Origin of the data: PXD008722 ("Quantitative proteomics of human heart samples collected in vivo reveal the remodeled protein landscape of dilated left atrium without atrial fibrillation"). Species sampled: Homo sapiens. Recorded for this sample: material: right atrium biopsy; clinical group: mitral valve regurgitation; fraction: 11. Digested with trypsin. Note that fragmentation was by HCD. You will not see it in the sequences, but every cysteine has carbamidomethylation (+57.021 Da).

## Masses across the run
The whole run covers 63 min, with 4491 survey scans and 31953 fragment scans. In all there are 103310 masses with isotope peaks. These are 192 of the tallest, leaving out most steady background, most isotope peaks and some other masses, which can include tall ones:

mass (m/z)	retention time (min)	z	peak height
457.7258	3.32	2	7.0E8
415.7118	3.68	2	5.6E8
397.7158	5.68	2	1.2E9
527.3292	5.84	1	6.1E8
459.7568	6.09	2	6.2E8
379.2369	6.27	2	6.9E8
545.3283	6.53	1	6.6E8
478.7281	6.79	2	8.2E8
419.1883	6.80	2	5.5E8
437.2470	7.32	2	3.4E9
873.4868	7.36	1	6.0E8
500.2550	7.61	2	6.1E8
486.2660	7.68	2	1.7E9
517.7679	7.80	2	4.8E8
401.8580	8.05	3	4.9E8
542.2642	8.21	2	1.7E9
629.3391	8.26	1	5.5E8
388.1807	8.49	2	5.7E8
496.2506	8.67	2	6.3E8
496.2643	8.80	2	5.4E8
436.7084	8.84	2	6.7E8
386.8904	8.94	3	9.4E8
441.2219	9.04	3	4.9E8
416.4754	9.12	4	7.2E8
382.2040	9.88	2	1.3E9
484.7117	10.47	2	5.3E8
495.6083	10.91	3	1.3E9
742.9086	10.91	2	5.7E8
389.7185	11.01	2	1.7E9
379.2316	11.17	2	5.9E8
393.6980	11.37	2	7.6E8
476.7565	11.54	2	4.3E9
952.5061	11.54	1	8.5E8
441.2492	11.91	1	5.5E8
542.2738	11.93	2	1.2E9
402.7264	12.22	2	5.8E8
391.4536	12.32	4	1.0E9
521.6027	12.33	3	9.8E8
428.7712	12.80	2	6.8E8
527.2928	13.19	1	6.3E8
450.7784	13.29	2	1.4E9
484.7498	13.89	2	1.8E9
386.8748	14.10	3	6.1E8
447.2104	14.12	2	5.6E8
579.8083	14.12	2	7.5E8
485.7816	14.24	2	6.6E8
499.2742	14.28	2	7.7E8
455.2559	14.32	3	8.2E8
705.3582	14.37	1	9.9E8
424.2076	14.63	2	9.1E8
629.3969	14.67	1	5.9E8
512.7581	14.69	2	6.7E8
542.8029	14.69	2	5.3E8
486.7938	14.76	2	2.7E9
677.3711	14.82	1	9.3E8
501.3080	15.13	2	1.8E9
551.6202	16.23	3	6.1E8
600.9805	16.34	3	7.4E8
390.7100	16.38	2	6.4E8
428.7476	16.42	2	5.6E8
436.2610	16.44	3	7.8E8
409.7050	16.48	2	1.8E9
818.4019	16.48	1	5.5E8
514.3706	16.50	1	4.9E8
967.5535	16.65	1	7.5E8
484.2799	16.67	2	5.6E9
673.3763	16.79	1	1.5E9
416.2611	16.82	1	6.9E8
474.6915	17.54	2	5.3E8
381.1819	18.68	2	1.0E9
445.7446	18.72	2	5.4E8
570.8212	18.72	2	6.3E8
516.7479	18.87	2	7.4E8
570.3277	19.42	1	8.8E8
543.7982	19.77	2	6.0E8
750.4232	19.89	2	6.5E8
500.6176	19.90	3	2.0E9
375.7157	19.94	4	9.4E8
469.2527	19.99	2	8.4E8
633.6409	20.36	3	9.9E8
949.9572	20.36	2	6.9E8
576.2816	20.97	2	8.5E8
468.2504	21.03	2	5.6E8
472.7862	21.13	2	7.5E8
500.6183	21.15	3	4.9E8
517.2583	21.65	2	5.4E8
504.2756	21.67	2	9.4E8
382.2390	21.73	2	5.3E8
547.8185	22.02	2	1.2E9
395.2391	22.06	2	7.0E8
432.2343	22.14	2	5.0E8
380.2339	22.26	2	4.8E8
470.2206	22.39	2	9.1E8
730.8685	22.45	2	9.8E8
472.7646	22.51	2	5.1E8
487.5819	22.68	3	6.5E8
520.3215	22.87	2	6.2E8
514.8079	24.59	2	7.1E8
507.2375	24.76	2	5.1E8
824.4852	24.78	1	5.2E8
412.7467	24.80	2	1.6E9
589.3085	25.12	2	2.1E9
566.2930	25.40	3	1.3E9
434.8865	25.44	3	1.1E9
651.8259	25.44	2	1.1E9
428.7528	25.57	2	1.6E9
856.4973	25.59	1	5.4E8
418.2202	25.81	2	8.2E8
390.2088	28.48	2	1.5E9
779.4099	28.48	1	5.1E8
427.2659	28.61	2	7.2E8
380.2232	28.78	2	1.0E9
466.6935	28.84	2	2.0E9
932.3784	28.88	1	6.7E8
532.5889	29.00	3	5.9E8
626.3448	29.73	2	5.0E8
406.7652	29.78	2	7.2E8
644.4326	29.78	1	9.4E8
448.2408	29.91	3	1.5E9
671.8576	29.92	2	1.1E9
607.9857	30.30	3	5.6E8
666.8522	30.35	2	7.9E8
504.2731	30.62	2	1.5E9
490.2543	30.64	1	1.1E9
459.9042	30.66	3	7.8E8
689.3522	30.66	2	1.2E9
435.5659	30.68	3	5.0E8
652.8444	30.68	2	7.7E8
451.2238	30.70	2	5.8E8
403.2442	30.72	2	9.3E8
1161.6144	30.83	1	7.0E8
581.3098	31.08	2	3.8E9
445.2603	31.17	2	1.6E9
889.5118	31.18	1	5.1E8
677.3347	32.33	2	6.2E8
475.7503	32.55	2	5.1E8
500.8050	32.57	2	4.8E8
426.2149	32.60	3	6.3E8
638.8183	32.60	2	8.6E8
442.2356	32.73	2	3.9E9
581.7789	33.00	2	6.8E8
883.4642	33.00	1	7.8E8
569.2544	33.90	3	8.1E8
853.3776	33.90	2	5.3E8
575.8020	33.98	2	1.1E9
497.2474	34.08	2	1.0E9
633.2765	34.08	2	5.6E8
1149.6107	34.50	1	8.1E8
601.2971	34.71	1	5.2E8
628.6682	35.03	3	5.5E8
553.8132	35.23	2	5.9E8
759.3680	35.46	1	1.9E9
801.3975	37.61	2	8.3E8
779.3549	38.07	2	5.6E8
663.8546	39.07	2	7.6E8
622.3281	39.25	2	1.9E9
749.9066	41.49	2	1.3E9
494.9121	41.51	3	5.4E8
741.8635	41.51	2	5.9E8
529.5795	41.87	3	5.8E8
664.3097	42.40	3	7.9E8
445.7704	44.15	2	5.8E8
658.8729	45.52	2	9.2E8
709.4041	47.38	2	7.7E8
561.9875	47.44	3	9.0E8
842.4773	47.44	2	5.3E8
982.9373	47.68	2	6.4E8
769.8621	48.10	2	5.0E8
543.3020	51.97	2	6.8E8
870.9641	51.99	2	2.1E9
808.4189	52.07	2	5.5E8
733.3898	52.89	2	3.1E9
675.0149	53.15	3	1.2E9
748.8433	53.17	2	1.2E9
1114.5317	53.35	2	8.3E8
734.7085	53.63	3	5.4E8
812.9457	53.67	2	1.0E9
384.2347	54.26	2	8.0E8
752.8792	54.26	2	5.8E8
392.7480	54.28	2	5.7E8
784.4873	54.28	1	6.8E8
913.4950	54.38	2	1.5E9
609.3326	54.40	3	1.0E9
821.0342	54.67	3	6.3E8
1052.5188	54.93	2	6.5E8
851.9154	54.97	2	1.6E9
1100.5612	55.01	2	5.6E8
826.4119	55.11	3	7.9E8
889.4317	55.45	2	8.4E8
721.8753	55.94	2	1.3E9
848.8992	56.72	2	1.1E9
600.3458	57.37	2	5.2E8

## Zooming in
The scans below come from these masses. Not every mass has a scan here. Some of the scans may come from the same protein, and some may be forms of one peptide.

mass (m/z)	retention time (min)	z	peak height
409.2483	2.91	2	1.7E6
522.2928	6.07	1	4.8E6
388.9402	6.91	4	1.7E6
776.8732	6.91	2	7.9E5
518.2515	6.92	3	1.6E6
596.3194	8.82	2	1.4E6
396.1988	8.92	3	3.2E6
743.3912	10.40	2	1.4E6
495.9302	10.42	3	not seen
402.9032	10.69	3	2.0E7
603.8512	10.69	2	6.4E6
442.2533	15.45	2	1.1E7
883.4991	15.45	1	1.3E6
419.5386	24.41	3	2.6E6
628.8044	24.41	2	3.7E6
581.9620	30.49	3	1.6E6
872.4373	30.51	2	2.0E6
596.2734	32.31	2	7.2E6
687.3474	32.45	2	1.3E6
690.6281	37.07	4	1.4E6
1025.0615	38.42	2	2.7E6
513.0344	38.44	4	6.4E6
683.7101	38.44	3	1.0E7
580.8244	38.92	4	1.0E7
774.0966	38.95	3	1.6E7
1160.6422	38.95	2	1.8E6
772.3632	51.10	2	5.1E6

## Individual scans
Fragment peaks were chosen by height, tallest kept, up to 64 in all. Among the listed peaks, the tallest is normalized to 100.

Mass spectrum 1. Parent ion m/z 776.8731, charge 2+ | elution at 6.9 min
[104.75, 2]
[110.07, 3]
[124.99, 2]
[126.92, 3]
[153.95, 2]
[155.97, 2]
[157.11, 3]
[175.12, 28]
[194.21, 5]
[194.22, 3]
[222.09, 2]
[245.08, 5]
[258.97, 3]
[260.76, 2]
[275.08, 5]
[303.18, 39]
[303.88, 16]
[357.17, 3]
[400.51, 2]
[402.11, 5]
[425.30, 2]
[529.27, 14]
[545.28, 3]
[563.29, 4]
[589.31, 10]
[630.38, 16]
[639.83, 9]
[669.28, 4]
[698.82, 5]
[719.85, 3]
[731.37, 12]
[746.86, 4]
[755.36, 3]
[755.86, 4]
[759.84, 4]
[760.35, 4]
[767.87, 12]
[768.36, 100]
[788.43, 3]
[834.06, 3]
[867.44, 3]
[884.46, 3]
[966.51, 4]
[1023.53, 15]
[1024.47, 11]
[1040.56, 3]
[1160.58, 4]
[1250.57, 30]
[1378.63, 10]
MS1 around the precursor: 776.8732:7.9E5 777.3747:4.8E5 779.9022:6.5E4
Peptide: NCTHGVQARPEQR
P(correct): 0.99
From: Regulator of G-protein signaling 3 (RGS3, P49796)
Assigned peaks:
- y1, 175.12
- y2, 303.18
- y4, 529.27
- y7, 884.46
- y9, 1040.56
- y10²⁺, 589.31
- y11²⁺, 639.83
- y12²⁺, 719.85
- b2, 275.08
- b6, 669.28
- b9, 1024.47
- b11, 1250.57
- b12, 1378.63
- y1-H2O, 157.11
- y7-NH3, 867.44
- y8-NH3, 966.51
- y9-NH3, 1023.53
- y10-NH3, 1160.58
- p-H2O²⁺, 767.87
- p-NH3²⁺, 768.36
- imm(H), 110.07

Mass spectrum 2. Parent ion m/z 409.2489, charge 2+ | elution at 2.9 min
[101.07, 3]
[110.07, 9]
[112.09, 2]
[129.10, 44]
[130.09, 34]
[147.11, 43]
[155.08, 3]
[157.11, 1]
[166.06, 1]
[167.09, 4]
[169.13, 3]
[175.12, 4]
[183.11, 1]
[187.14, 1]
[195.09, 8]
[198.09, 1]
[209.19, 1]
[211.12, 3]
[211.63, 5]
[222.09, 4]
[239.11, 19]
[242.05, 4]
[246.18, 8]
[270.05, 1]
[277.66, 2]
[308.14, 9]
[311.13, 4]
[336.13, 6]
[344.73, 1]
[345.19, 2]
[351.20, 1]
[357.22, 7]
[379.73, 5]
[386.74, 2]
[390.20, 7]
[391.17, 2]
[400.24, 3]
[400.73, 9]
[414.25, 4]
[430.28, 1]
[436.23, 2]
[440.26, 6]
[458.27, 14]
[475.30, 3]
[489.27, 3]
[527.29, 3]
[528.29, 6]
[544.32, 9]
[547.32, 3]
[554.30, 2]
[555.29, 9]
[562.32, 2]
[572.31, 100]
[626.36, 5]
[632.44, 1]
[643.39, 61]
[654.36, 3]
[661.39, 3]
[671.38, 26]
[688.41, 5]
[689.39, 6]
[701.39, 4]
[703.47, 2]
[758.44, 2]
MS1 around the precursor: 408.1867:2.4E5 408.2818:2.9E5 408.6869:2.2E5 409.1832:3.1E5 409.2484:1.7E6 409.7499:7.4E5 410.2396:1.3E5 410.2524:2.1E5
Peptide: RVTTNVK
P(correct): 0.99
From: Amyloid beta precursor protein binding family B member 2 (APBB2, Q92870)
Assigned peaks:
- y1, 147.11
- y2, 246.18
- y5, 562.32
- y6, 661.39
- b3, 357.22
- b4, 458.27
- b5, 572.31
- b6, 671.38
- y1-H2O, 129.10
- y1-NH3, 130.09
- b4-H2O, 440.26
- b5-H2O, 554.30
- b5-NH3, 555.29
- b5-H2O²⁺, 277.66
- b6-NH3, 654.36
- a4, 430.28
- a5, 544.32
- a6, 643.39
- p-H2O²⁺, 400.24
- p-NH3²⁺, 400.73
- imm(R-NH3), 112.09

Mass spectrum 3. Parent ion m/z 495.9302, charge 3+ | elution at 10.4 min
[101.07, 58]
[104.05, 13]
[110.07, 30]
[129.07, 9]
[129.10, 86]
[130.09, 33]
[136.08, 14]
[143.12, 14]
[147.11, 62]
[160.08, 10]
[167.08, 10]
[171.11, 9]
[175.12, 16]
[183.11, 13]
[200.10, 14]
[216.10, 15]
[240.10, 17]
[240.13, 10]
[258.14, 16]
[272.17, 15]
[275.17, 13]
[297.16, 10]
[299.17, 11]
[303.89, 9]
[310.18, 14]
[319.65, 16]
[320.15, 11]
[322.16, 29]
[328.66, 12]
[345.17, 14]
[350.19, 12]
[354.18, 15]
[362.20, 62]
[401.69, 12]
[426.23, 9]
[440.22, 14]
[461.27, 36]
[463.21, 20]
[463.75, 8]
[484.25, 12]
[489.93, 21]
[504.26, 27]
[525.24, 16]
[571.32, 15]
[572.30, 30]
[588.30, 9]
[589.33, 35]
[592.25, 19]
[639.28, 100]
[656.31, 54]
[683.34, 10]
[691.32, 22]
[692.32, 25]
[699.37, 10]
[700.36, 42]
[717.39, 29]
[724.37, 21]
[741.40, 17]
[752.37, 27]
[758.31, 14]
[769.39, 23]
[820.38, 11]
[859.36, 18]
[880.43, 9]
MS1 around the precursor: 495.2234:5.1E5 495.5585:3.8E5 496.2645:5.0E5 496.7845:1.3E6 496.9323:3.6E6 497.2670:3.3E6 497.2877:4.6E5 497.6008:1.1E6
Peptide: QQRENIQQVSQK
P(correct): 0.99
From: Isoform 2 of Oxidation resistance protein 1 (OXR1, Q8N573-2) (or a close relative)
Assigned peaks:
- y1, 147.11
- y2, 275.17
- y3, 362.20
- y4, 461.27
- y5, 589.33
- y6, 717.39
- b5, 656.31
- b5²⁺, 328.66
- b6, 769.39
- y1-H2O, 129.10
- y1-NH3, 130.09
- y2-NH3, 258.14
- y3-NH3, 345.17
- y5-H2O, 571.32
- y5-NH3, 572.30
- y6-H2O, 699.37
- y6-NH3, 700.36
- y6-H2O²⁺, 350.19
- b2-NH3, 240.10
- b4-NH3, 525.24
- b5-NH3, 639.28
- b5-H2O²⁺, 319.65
- b5-NH3²⁺, 320.15
- b6-NH3, 752.37
- b7-NH3, 880.43
- b7-H2O²⁺, 440.22
- b8-H2O²⁺, 504.26
- a1, 101.07
- a6, 741.40
- p-H2O³⁺, 489.93
- internal SQ, 216.10
- internal NIQQ, 484.25

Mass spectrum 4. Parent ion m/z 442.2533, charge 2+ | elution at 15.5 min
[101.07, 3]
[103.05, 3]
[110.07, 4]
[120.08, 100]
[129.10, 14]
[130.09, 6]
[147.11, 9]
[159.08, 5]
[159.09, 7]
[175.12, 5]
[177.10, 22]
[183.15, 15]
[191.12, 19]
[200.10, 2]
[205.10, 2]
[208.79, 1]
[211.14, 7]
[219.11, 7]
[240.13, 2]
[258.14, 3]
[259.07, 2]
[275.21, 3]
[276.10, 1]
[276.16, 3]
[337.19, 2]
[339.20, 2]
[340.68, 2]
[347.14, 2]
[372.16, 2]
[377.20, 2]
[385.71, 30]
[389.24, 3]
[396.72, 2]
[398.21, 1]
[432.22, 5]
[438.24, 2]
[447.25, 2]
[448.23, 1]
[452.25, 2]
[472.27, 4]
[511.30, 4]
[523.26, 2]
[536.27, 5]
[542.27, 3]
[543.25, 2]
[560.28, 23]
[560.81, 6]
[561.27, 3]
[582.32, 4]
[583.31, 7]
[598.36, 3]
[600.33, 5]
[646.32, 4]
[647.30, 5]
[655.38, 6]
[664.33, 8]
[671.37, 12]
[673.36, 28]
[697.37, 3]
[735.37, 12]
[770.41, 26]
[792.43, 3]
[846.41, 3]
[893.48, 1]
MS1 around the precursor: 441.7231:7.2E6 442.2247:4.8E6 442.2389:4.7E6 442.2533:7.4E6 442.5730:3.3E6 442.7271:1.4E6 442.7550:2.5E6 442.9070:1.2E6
Peptide: IPLQQER
P(correct): 0.85
Close rivals: other (confidence 0.15)
From: Isoform 10 of Sorbin and SH3 domain-containing protein 2 (SORBS2, O94875-10)
Assigned peaks:
- y1, 175.12
- y3, 432.22
- y4, 560.28
- y5, 673.36
- y5²⁺, 337.19
- y6, 770.41
- y6²⁺, 385.71
- b2, 211.14
- y4-H2O, 542.27
- y4-NH3, 543.25
- y6-NH3²⁺, 377.20
- a2, 183.15
- internal PLQ, 339.20
- imm(Q), 101.07
Looks chimeric with: FAQM[Oxidation]LEK, 2+, precursor 441.72. Ions: y1 147.11, b2 219.11, y2 276.16, y3 389.24, y4 536.27, y5 664.33, y6 735.37

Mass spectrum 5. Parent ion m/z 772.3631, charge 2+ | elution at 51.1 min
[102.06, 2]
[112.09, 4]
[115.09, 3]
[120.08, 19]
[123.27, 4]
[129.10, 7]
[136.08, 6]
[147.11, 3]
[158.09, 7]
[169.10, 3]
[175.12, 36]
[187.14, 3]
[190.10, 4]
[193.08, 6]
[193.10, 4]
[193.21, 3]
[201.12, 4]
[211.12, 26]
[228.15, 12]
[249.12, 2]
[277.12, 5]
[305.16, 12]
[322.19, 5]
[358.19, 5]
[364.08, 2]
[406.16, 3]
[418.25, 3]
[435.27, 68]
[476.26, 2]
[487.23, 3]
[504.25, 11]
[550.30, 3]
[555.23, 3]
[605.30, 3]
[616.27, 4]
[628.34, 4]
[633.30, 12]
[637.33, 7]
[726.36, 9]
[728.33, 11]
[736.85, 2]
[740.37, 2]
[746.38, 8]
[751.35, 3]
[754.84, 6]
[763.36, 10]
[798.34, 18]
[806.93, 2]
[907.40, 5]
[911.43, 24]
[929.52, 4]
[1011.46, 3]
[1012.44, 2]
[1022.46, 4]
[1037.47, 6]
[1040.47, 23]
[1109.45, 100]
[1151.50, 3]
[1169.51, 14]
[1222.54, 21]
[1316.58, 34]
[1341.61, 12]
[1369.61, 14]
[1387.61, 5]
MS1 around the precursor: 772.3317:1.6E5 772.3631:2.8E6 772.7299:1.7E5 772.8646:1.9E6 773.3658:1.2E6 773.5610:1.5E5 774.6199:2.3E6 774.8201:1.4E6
Peptide: not identified

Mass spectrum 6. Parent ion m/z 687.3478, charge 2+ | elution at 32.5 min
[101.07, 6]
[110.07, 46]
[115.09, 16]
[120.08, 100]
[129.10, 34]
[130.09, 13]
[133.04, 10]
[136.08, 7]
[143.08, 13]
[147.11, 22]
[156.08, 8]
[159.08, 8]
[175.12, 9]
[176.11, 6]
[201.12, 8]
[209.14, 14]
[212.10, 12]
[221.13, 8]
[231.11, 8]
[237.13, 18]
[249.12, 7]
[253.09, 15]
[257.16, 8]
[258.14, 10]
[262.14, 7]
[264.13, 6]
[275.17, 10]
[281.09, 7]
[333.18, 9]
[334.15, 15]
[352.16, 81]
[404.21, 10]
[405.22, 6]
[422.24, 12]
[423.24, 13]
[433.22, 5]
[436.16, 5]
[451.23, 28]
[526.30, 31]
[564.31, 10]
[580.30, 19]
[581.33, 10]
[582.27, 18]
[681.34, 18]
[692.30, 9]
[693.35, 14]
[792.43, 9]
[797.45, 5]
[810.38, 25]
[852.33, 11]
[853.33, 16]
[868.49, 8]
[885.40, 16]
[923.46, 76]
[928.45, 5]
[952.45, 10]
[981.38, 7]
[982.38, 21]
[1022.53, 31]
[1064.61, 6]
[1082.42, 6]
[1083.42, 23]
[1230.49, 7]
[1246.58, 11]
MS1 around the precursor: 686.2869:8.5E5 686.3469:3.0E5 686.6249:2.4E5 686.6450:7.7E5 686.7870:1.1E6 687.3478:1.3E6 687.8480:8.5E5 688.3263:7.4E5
Peptide: VDHVIEVCFQK
P(correct): 0.99
From: Cullin-4A (CUL4A, Q13619)
Assigned peaks:
- y1, 147.11
- y2, 275.17
- y3, 422.24
- y4, 582.27
- y5, 681.34
- y6, 810.38
- y7, 923.46
- y8, 1022.53
- y9²⁺, 580.30
- b3, 352.16
- b4, 451.23
- b5, 564.31
- b6, 693.35
- b7, 792.43
- b8, 952.45
- y1-H2O, 129.10
- y1-NH3, 130.09
- y2-H2O, 257.16
- y2-NH3, 258.14
- b3-H2O, 334.15
- b4-H2O, 433.22
- a4, 423.24
- internal HV-CO, 209.14
- internal HV, 237.13
- internal DH, 253.09
- internal CFQ, 436.16
- imm(Q), 101.07
- imm(H), 110.07
- imm(F), 120.08
- imm(C(cam)), 133.04

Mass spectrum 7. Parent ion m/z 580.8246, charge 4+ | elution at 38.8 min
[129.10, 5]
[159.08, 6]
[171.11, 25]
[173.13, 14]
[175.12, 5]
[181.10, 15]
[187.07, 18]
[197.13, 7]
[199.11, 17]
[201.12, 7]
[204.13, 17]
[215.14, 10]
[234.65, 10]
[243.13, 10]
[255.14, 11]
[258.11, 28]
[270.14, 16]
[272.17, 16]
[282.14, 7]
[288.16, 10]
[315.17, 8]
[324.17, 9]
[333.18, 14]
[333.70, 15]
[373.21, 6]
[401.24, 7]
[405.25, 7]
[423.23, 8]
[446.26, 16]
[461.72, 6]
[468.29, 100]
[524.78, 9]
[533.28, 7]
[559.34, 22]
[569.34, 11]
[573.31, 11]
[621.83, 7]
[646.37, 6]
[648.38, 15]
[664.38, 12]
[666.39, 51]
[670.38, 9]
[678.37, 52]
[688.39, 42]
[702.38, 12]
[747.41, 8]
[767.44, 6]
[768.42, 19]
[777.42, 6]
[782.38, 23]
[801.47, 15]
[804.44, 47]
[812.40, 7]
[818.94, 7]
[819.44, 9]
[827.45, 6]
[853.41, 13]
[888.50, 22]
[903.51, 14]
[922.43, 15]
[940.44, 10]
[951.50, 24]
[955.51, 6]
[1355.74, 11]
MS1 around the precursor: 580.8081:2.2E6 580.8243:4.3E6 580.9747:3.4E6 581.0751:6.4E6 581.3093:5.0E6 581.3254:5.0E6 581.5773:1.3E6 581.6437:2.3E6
Peptide: SSILQHERPPPLPTTPTPVPR
P(correct): 0.99
From: Isoform 10 of Sorbin and SH3 domain-containing protein 2 (SORBS2, O94875-10) (or a close relative)
Assigned peaks:
- y1, 175.12
- y2, 272.17
- y4, 468.29
- y4²⁺, 234.65
- y5, 569.34
- y6, 666.39
- y6²⁺, 333.70
- y7, 767.44
- b3, 288.16
- b4, 401.24
- b8, 951.50
- b9²⁺, 524.78
- b10²⁺, 573.31
- b11²⁺, 621.83
- b12, 1355.74
- b12²⁺, 678.37
- b14²⁺, 777.42
- y2-NH3, 255.14
- y6-H2O, 648.38
- b3-H2O, 270.14
- b14-H2O²⁺, 768.42
- b15-H2O²⁺, 818.94
- internal PT-CO, 171.11
- internal SI-CO, 173.13
- internal PT-H2O, 181.10
- internal PV, 197.13
- internal PT, 199.11
- internal SI, 201.12
- internal PPPL, 405.25
- b15-H2O²⁺ isotope, 819.44
Looks chimeric with: VSHVSTGGGASLELLEGK, 3+, precursor 580.98. Ions: y2 204.13, b3 324.17, y3 333.18, b4 423.23, y4 446.26, y5 559.34, y6 688.39, b9 782.38, y7 801.47, b10 853.41, y8 888.50, b11 940.44

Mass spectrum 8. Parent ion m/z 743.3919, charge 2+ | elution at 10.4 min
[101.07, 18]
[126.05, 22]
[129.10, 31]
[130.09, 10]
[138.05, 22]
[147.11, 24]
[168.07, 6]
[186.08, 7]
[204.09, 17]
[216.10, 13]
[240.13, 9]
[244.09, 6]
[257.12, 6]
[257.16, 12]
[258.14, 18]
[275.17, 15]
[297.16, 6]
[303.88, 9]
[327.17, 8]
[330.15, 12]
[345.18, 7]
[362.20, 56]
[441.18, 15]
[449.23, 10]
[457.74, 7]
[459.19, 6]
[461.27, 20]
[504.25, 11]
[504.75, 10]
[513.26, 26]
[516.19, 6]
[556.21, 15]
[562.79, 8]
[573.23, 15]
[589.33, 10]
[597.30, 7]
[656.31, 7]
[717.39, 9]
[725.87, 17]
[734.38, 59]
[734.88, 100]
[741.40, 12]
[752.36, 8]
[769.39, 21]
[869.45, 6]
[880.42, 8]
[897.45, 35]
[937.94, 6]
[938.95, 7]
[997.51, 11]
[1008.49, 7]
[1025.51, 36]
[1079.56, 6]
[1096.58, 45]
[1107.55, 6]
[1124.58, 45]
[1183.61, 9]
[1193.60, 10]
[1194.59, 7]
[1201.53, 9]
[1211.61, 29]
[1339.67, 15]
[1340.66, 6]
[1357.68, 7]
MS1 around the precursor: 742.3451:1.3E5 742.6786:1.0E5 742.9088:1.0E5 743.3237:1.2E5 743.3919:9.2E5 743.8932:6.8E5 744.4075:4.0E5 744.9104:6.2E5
The same neutral mass as scan 3, at another charge and at about the same time. The peaks in common include that scan's b5, b6, y1, y2, y3, y4, y5 and y6.
Peptide: QQRENIQQVSQK
P(correct): 0.99
From: Isoform 2 of Oxidation resistance protein 1 (OXR1, Q8N573-2) (or a close relative)
Assigned peaks:
- y1, 147.11
- y2, 275.17
- y3, 362.20
- y4, 461.27
- y5, 589.33
- y6, 717.39
- b2, 257.12
- b5, 656.31
- b6, 769.39
- b7, 897.45
- b7²⁺, 449.23
- b8, 1025.51
- b8²⁺, 513.26
- b9, 1124.58
- b9²⁺, 562.79
- b10, 1211.61
- b11, 1339.67
- y1-H2O, 129.10
- y1-NH3, 130.09
- y2-H2O, 257.16
- y2-NH3, 258.14
- y3-NH3, 345.18
- b6-NH3, 752.36
- b7-NH3, 880.42
- b8-NH3, 1008.49
- b8-H2O²⁺, 504.25
- b8-NH3²⁺, 504.75
- b9-NH3, 1107.55
- b10-H2O, 1193.60
- b10-NH3, 1194.59
- b10-H2O²⁺, 597.30
- a1, 101.07
- a6, 741.40
- a7, 869.45
- a8, 997.51
- a9, 1096.58
- a10, 1183.61
- p-H2O²⁺, 734.38
- p-NH3²⁺, 734.88
- internal SQ, 216.10
- internal EN, 244.09

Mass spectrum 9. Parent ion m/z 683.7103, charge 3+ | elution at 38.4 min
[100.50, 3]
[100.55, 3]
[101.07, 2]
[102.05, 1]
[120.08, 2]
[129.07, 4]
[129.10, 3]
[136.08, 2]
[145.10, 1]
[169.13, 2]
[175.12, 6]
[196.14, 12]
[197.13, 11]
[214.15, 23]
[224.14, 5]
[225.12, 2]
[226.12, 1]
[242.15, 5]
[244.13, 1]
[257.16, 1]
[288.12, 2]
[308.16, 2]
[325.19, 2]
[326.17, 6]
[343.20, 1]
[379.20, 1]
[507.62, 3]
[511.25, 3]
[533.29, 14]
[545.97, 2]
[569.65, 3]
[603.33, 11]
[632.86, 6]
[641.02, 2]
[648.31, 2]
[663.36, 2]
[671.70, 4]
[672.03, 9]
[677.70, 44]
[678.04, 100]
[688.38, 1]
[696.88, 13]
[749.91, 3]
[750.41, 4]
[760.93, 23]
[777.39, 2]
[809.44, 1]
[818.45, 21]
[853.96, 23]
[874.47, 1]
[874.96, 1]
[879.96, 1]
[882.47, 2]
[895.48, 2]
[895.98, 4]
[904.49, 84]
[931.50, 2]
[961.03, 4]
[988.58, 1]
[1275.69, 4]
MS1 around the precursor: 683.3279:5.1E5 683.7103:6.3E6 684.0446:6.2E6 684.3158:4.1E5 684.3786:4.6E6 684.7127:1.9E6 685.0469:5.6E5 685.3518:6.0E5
Peptide: QITADKQYK[Trimethyl]GIIDCVVR
P(correct): 0.85
Close rivals: other (confidence 0.15)
From: ADP/ATP translocase 2 (SLC25A5, P05141)
Assigned peaks:
- y1, 175.12
- y4, 533.29
- y5, 648.31
- y7, 874.47
- y8, 931.50
- y10²⁺, 632.86
- y11²⁺, 696.88
- y12²⁺, 760.93
- y13²⁺, 818.45
- y14²⁺, 853.96
- y14³⁺, 569.65
- y15²⁺, 904.49
- y15³⁺, 603.33
- y16²⁺, 961.03
- y16³⁺, 641.02
- b2, 242.15
- b3, 343.20
- y2-NH3, 257.16
- y11-NH3²⁺, 688.38
- y13-H2O²⁺, 809.44
- y15-H2O²⁺, 895.48
- y15-NH3²⁺, 895.98
- b2-H2O, 224.14
- b2-NH3, 225.12
- b3-H2O, 325.19
- b3-NH3, 326.17
- b5-H2O, 511.25
- b13-H2O²⁺, 749.91
- b13-NH3²⁺, 750.41
- b15-NH3²⁺, 879.96
- a1, 101.07
- a2, 214.15
- p-H2O³⁺, 677.70
- p-NH3³⁺, 678.04
- internal DK, 244.13
- internal TAD, 288.12
- imm(Y), 136.08

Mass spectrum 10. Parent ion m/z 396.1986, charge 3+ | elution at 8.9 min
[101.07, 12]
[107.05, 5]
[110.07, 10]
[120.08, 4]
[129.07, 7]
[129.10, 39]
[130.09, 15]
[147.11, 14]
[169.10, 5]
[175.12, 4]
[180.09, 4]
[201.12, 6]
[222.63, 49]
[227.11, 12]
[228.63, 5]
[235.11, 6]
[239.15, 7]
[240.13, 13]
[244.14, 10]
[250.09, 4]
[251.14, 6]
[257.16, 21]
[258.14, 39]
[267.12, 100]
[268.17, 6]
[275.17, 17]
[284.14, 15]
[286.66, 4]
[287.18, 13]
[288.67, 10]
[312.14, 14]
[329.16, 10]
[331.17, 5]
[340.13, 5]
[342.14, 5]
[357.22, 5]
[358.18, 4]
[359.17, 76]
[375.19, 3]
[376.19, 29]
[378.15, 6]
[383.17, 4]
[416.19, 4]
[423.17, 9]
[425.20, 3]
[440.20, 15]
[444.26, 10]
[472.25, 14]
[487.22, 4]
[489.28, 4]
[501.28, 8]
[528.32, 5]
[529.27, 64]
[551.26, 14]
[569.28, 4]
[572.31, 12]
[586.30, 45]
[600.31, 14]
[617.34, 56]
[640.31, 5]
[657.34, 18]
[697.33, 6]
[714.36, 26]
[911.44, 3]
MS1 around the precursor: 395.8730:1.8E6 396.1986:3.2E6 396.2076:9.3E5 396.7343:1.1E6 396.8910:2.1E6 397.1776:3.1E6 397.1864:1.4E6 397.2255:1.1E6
Peptide: SRDEVTSHQK
P(correct): 0.80
Close rivals: other (confidence 0.20)
Assigned peaks:
- y1, 147.11
- y2, 275.17
- y5, 600.31
- b2, 244.14
- b3, 359.17
- b3²⁺, 180.09
- y1-H2O, 129.10
- y1-NH3, 130.09
- y2-H2O, 257.16
- y2-NH3, 258.14
- b2-NH3, 227.11
- b3-NH3, 342.14
- a3, 331.17
- imm(Q), 101.07
- imm(H), 110.07

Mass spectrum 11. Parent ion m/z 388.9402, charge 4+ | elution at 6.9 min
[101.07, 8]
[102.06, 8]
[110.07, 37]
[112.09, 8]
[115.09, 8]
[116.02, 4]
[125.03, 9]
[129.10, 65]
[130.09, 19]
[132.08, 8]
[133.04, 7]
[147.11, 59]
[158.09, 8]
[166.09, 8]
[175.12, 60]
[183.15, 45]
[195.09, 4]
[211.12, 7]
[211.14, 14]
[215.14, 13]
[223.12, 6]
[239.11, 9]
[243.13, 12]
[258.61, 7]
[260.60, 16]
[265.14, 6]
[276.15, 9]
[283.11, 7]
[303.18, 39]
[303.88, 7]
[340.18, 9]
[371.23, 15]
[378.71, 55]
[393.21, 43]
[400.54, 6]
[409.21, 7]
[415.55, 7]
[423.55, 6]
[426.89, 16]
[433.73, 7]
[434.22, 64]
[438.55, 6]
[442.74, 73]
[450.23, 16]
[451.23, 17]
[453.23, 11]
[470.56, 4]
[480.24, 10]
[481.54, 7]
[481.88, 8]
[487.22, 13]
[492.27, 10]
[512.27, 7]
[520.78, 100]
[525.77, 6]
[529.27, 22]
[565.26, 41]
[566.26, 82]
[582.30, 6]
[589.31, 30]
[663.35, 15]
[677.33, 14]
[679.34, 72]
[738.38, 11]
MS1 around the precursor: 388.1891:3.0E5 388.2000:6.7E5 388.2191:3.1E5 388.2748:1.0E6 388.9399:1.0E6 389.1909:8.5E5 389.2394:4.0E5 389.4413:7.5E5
Same neutral mass as scan 1, in a different charge state and at about the same time. Recurring here: that scan's y1, y2, y4 and y10²⁺.
Peptide: NCTHGVQARPEQR
P(correct): 0.99
From: Regulator of G-protein signaling 3 (RGS3, P49796)
Assigned peaks:
- y1, 175.12
- y2, 303.18
- y4, 529.27
- y4²⁺, 265.14
- y6²⁺, 378.71
- y7²⁺, 442.74
- y8²⁺, 492.27
- y9²⁺, 520.78
- y10²⁺, 589.31
- y10³⁺, 393.21
- y11³⁺, 426.89
- y12³⁺, 480.24
- y1-NH3, 158.09
- y7-H2O²⁺, 433.73
- y7-NH3²⁺, 434.22
- y9-NH3²⁺, 512.27
- internal HG, 195.09
- internal TH-CO, 211.12
- internal TH, 239.11
- imm(Q), 101.07
- imm(E), 102.06
- imm(H), 110.07
- imm(R-NH3), 112.09
- imm(C(cam)), 133.04

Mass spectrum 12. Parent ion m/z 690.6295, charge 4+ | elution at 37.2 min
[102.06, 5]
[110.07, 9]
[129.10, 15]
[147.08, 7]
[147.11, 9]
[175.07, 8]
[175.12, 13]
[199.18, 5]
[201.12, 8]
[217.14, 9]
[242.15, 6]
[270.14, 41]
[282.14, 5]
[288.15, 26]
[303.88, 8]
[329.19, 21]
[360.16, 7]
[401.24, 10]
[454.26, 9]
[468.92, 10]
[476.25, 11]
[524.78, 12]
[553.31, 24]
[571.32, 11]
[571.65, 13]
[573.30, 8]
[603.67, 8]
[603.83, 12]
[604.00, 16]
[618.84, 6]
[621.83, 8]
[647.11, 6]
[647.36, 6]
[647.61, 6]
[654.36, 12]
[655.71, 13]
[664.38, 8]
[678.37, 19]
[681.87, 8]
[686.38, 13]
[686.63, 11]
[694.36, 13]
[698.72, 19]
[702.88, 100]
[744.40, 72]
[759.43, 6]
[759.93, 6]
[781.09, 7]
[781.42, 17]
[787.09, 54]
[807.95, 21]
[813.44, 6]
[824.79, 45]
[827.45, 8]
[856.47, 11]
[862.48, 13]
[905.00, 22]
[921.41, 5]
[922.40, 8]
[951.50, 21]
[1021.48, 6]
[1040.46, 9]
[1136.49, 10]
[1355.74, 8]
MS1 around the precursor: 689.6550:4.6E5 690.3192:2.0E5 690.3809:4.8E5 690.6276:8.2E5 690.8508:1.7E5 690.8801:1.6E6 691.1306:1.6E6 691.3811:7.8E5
Relative to scan 7, the neutral mass is about 439.22 Da heavier. The peaks in common include that scan's b4, b8, b9²⁺, b10²⁺, b11²⁺, b12, b12²⁺ and y1. Moved by the same mass, divided by the ion's charge: that scan's y4²⁺ to 454.26 (y8²⁺ here), y6²⁺ to 553.31 (y10²⁺ here).
Peptide: SSILQHERPPPLPTTPTPVPREPGR
P(correct): 0.99
From: Isoform 10 of Sorbin and SH3 domain-containing protein 2 (SORBS2, O94875-10) (or a close relative)
Assigned peaks:
- y1, 175.12
- y3, 329.19
- y8²⁺, 454.26
- y10²⁺, 553.31
- y11²⁺, 603.83
- y12²⁺, 654.36
- y13²⁺, 702.88
- y13³⁺, 468.92
- y14²⁺, 759.43
- y15²⁺, 807.95
- y16²⁺, 856.47
- y16³⁺, 571.32
- y17²⁺, 905.00
- y17³⁺, 603.67
- y18³⁺, 655.71
- y19³⁺, 698.72
- y20³⁺, 744.40
- y21³⁺, 787.09
- y22³⁺, 824.79
- y22⁴⁺, 618.84
- y23⁴⁺, 647.11
- b2, 175.07
- b3, 288.15
- b4, 401.24
- b8, 951.50
- b8²⁺, 476.25
- b9²⁺, 524.78
- b10²⁺, 573.30
- b11²⁺, 621.83
- b12, 1355.74
- b12²⁺, 678.37
- y6-NH3, 694.36
- b3-H2O, 270.14
- a2, 147.08
- p-NH3⁴⁺, 686.38
- internal SI, 201.12
- internal LQ, 242.15
- imm(E), 102.06
- imm(H), 110.07
- y16³⁺ isotope, 571.65
- y17³⁺ isotope, 604.00
- y23⁴⁺ isotope, 647.36
- y23⁴⁺ 2nd isotope, 647.61
- p-NH3⁴⁺ isotope, 686.63
- y14²⁺ isotope, 759.93

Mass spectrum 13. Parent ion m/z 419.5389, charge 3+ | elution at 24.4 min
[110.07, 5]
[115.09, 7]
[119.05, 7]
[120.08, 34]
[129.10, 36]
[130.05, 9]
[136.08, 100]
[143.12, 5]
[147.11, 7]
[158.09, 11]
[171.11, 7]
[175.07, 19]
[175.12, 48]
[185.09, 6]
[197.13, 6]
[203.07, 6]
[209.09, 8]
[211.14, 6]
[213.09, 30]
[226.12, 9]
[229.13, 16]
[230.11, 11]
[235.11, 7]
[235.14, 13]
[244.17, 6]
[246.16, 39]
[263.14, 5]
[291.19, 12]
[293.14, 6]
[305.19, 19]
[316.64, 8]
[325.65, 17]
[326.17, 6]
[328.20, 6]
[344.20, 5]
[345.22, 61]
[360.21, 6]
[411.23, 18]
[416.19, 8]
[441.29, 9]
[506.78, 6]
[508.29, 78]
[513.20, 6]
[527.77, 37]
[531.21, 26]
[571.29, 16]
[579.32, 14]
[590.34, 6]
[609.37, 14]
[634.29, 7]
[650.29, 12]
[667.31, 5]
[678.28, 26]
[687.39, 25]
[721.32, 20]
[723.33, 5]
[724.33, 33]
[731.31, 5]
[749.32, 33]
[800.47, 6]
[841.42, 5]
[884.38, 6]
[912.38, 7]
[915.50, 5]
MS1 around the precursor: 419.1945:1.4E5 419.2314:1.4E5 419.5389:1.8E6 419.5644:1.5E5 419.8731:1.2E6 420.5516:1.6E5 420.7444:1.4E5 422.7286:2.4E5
Peptide: DSGRDFAYVAR
P(correct): 0.99
From: a variant or close relative of Amyloid beta precursor protein binding family B member 2 (APBB2, Q92870)
Assigned peaks:
- y1, 175.12
- y2, 246.16
- y3, 345.22
- y4, 508.29
- y5, 579.32
- y7, 841.42
- y9²⁺, 527.77
- y10²⁺, 571.29
- b2, 203.07
- b4, 416.19
- b5, 531.21
- b6, 678.28
- b7, 749.32
- b8, 912.38
- y1-NH3, 158.09
- y2-NH3, 229.13
- y3-NH3, 328.20
- b5-H2O, 513.20
- b7-H2O, 731.31
- a2, 175.07
- a6, 650.29
- a7, 721.32
- a8, 884.38
- internal VA-CO, 143.12
- internal VA, 171.11
- internal AY, 235.11
- internal YV-CO, 235.14
- internal YV, 263.14
- imm(F), 120.08
- imm(Y), 136.08

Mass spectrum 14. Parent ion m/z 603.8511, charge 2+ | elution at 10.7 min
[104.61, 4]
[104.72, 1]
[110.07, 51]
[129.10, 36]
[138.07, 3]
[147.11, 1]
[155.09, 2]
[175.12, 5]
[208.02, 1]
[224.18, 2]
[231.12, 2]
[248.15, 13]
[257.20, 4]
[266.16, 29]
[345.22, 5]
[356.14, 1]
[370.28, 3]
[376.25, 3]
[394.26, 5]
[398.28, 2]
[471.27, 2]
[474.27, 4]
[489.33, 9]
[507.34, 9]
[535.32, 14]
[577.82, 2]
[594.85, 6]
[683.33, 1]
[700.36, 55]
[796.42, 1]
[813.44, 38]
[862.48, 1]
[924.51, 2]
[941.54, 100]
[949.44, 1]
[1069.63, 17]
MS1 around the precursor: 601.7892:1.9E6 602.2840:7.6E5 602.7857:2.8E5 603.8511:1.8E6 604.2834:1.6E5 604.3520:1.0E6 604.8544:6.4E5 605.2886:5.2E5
Peptide: HKKLPEELGR
P(correct): 0.99
From: Spectrin beta chain, non-erythrocytic 1 (SPTBN1, Q01082)
Assigned peaks:
- y1, 175.12
- y3, 345.22
- y4, 474.27
- y6, 700.36
- y7, 813.44
- y8, 941.54
- y8²⁺, 471.27
- y9, 1069.63
- y9²⁺, 535.32
- b2, 266.16
- b3, 394.26
- b4, 507.34
- b7, 862.48
- y6-NH3, 683.33
- y7-NH3, 796.42
- y8-NH3, 924.51
- b2-H2O, 248.15
- b3-H2O, 376.25
- b4-H2O, 489.33
- p-H2O²⁺, 594.85
- internal KK, 257.20
- internal PEE, 356.14
- internal KKL, 370.28
- imm(H), 110.07

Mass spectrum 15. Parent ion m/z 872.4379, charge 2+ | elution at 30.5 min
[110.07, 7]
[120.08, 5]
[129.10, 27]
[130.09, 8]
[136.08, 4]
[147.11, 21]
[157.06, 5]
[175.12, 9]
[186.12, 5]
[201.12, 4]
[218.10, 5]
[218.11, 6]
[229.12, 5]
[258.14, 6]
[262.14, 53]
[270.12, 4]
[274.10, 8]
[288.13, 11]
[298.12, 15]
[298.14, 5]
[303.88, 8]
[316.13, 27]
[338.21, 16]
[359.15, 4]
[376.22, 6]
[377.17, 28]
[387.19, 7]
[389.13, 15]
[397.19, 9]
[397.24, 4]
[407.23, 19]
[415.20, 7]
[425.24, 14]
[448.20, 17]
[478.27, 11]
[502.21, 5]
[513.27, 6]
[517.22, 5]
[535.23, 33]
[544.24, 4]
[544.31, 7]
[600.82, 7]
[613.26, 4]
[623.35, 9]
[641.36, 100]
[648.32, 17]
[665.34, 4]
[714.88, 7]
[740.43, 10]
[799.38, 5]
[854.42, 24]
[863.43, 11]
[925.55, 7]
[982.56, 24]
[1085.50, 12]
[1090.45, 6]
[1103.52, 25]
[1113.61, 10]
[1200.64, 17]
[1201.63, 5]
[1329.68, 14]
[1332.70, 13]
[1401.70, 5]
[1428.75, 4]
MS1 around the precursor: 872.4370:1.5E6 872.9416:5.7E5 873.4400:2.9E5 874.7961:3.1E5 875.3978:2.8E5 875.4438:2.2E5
Peptide: EWVESMGGKVPPATQK
P(correct): 0.99
From: Hsc70-interacting protein (ST13, P50502) (or a close relative)
Assigned peaks:
- y1, 147.11
- y3, 376.22
- y5, 544.31
- y6, 641.36
- y7, 740.43
- y9, 925.55
- y10, 982.56
- y11, 1113.61
- y12, 1200.64
- y12²⁺, 600.82
- y13, 1329.68
- y13²⁺, 665.34
- y14, 1428.75
- y14²⁺, 714.88
- b2, 316.13
- b3, 415.20
- b4, 544.24
- b10, 1103.52
- b15²⁺, 799.38
- y1-H2O, 129.10
- y1-NH3, 130.09
- y2-NH3, 258.14
- y6-H2O, 623.35
- b2-H2O, 298.12
- b3-H2O, 397.19
- b5-H2O, 613.26
- b10-H2O, 1085.50
- a2, 288.13
- p-H2O²⁺, 863.43
- internal GK, 186.12
- internal VE-CO, 201.12
- internal VE, 229.12

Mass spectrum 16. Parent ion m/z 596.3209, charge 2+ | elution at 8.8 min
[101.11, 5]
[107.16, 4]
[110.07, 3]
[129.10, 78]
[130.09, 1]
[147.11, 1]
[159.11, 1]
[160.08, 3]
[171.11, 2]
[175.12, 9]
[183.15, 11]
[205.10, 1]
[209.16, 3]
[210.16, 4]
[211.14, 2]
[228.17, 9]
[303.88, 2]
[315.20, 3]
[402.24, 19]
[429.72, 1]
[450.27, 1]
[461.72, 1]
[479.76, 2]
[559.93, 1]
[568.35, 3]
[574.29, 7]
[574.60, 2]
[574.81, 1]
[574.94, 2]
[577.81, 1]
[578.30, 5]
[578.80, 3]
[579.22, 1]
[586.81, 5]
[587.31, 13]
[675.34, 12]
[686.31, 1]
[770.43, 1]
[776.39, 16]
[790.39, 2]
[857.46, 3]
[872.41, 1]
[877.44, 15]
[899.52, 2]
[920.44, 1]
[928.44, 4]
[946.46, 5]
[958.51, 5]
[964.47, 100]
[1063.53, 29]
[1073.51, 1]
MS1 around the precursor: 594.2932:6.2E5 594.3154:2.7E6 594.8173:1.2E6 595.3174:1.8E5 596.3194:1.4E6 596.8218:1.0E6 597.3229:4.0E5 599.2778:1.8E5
Peptide: KVSTTTGDGVAR
P(correct): 0.99
From: DENN domain-containing protein 1A (DENND1A, Q8TEH3)
Assigned peaks:
- y1, 175.12
- y4, 402.24
- y6, 574.29
- y7, 675.34
- y8, 776.39
- y9, 877.44
- y10, 964.47
- y11, 1063.53
- b2, 228.17
- b3, 315.20
- b8, 790.39
- y10-H2O, 946.46
- b2-H2O, 210.16
- b2-NH3, 211.14
- a1, 101.11
- p-H2O²⁺, 587.31
- internal VA, 171.11

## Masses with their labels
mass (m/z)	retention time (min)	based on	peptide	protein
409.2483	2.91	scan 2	RVTTNVK	APBB2
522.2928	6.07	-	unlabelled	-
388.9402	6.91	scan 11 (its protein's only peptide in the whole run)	NCTHGVQARPEQR	RGS3 (rests on one peptide)
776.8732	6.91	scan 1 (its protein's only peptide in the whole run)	NCTHGVQARPEQR	RGS3 (rests on one peptide)
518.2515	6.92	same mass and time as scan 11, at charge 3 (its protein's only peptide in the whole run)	NCTHGVQARPEQR	RGS3 (rests on one peptide)
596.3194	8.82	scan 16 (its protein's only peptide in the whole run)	KVSTTTGDGVAR	DENND1A (rests on one peptide)
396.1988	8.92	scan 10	SRDEVTSHQK (uncertain)	-
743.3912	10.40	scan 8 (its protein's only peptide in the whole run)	QQRENIQQVSQK	OXR1 (or a close relative) (rests on one peptide)
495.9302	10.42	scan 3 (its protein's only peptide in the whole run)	QQRENIQQVSQK	OXR1 (or a close relative) (rests on one peptide)
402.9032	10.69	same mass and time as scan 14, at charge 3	HKKLPEELGR	SPTBN1
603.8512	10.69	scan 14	HKKLPEELGR	SPTBN1
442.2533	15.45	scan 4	IPLQQER	SORBS2
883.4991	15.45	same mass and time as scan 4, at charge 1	IPLQQER	SORBS2
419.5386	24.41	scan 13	DSGRDFAYVAR	a variant or close relative of APBB2
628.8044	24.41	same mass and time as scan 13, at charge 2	DSGRDFAYVAR	a variant or close relative of APBB2
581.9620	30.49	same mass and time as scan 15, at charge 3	EWVESMGGKVPPATQK	ST13 (or a close relative)
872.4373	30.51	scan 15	EWVESMGGKVPPATQK	ST13 (or a close relative)
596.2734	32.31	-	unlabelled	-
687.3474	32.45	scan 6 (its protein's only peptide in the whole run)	VDHVIEVCFQK	CUL4A (rests on one peptide)
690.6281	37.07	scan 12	SSILQHERPPPLPTTPTPVPREPGR	SORBS2 (or a close relative)
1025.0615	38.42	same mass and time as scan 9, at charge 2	QITADKQYK[Trimethyl]GIIDCVVR	SLC25A5
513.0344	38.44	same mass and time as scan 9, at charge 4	QITADKQYK[Trimethyl]GIIDCVVR	SLC25A5
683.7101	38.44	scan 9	QITADKQYK[Trimethyl]GIIDCVVR	SLC25A5
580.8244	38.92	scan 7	SSILQHERPPPLPTTPTPVPR	SORBS2 (or a close relative)
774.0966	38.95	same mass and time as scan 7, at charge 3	SSILQHERPPPLPTTPTPVPR	SORBS2 (or a close relative)
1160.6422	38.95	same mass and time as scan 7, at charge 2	SSILQHERPPPLPTTPTPVPR	SORBS2 (or a close relative)
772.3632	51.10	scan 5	unlabelled	-

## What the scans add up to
- Scans 2 and 13: 2 peptides of Amyloid beta precursor protein binding family B member 2 (APBB2, Q92870) or of its close relatives.
- Scans 4, 7 and 12: 3 peptides of Isoform 10 of Sorbin and SH3 domain-containing protein 2 (SORBS2, O94875-10). These scans cover residues 142-148 and 399-423 of its 824 residues. 2 of the peptides could also come from a close relative.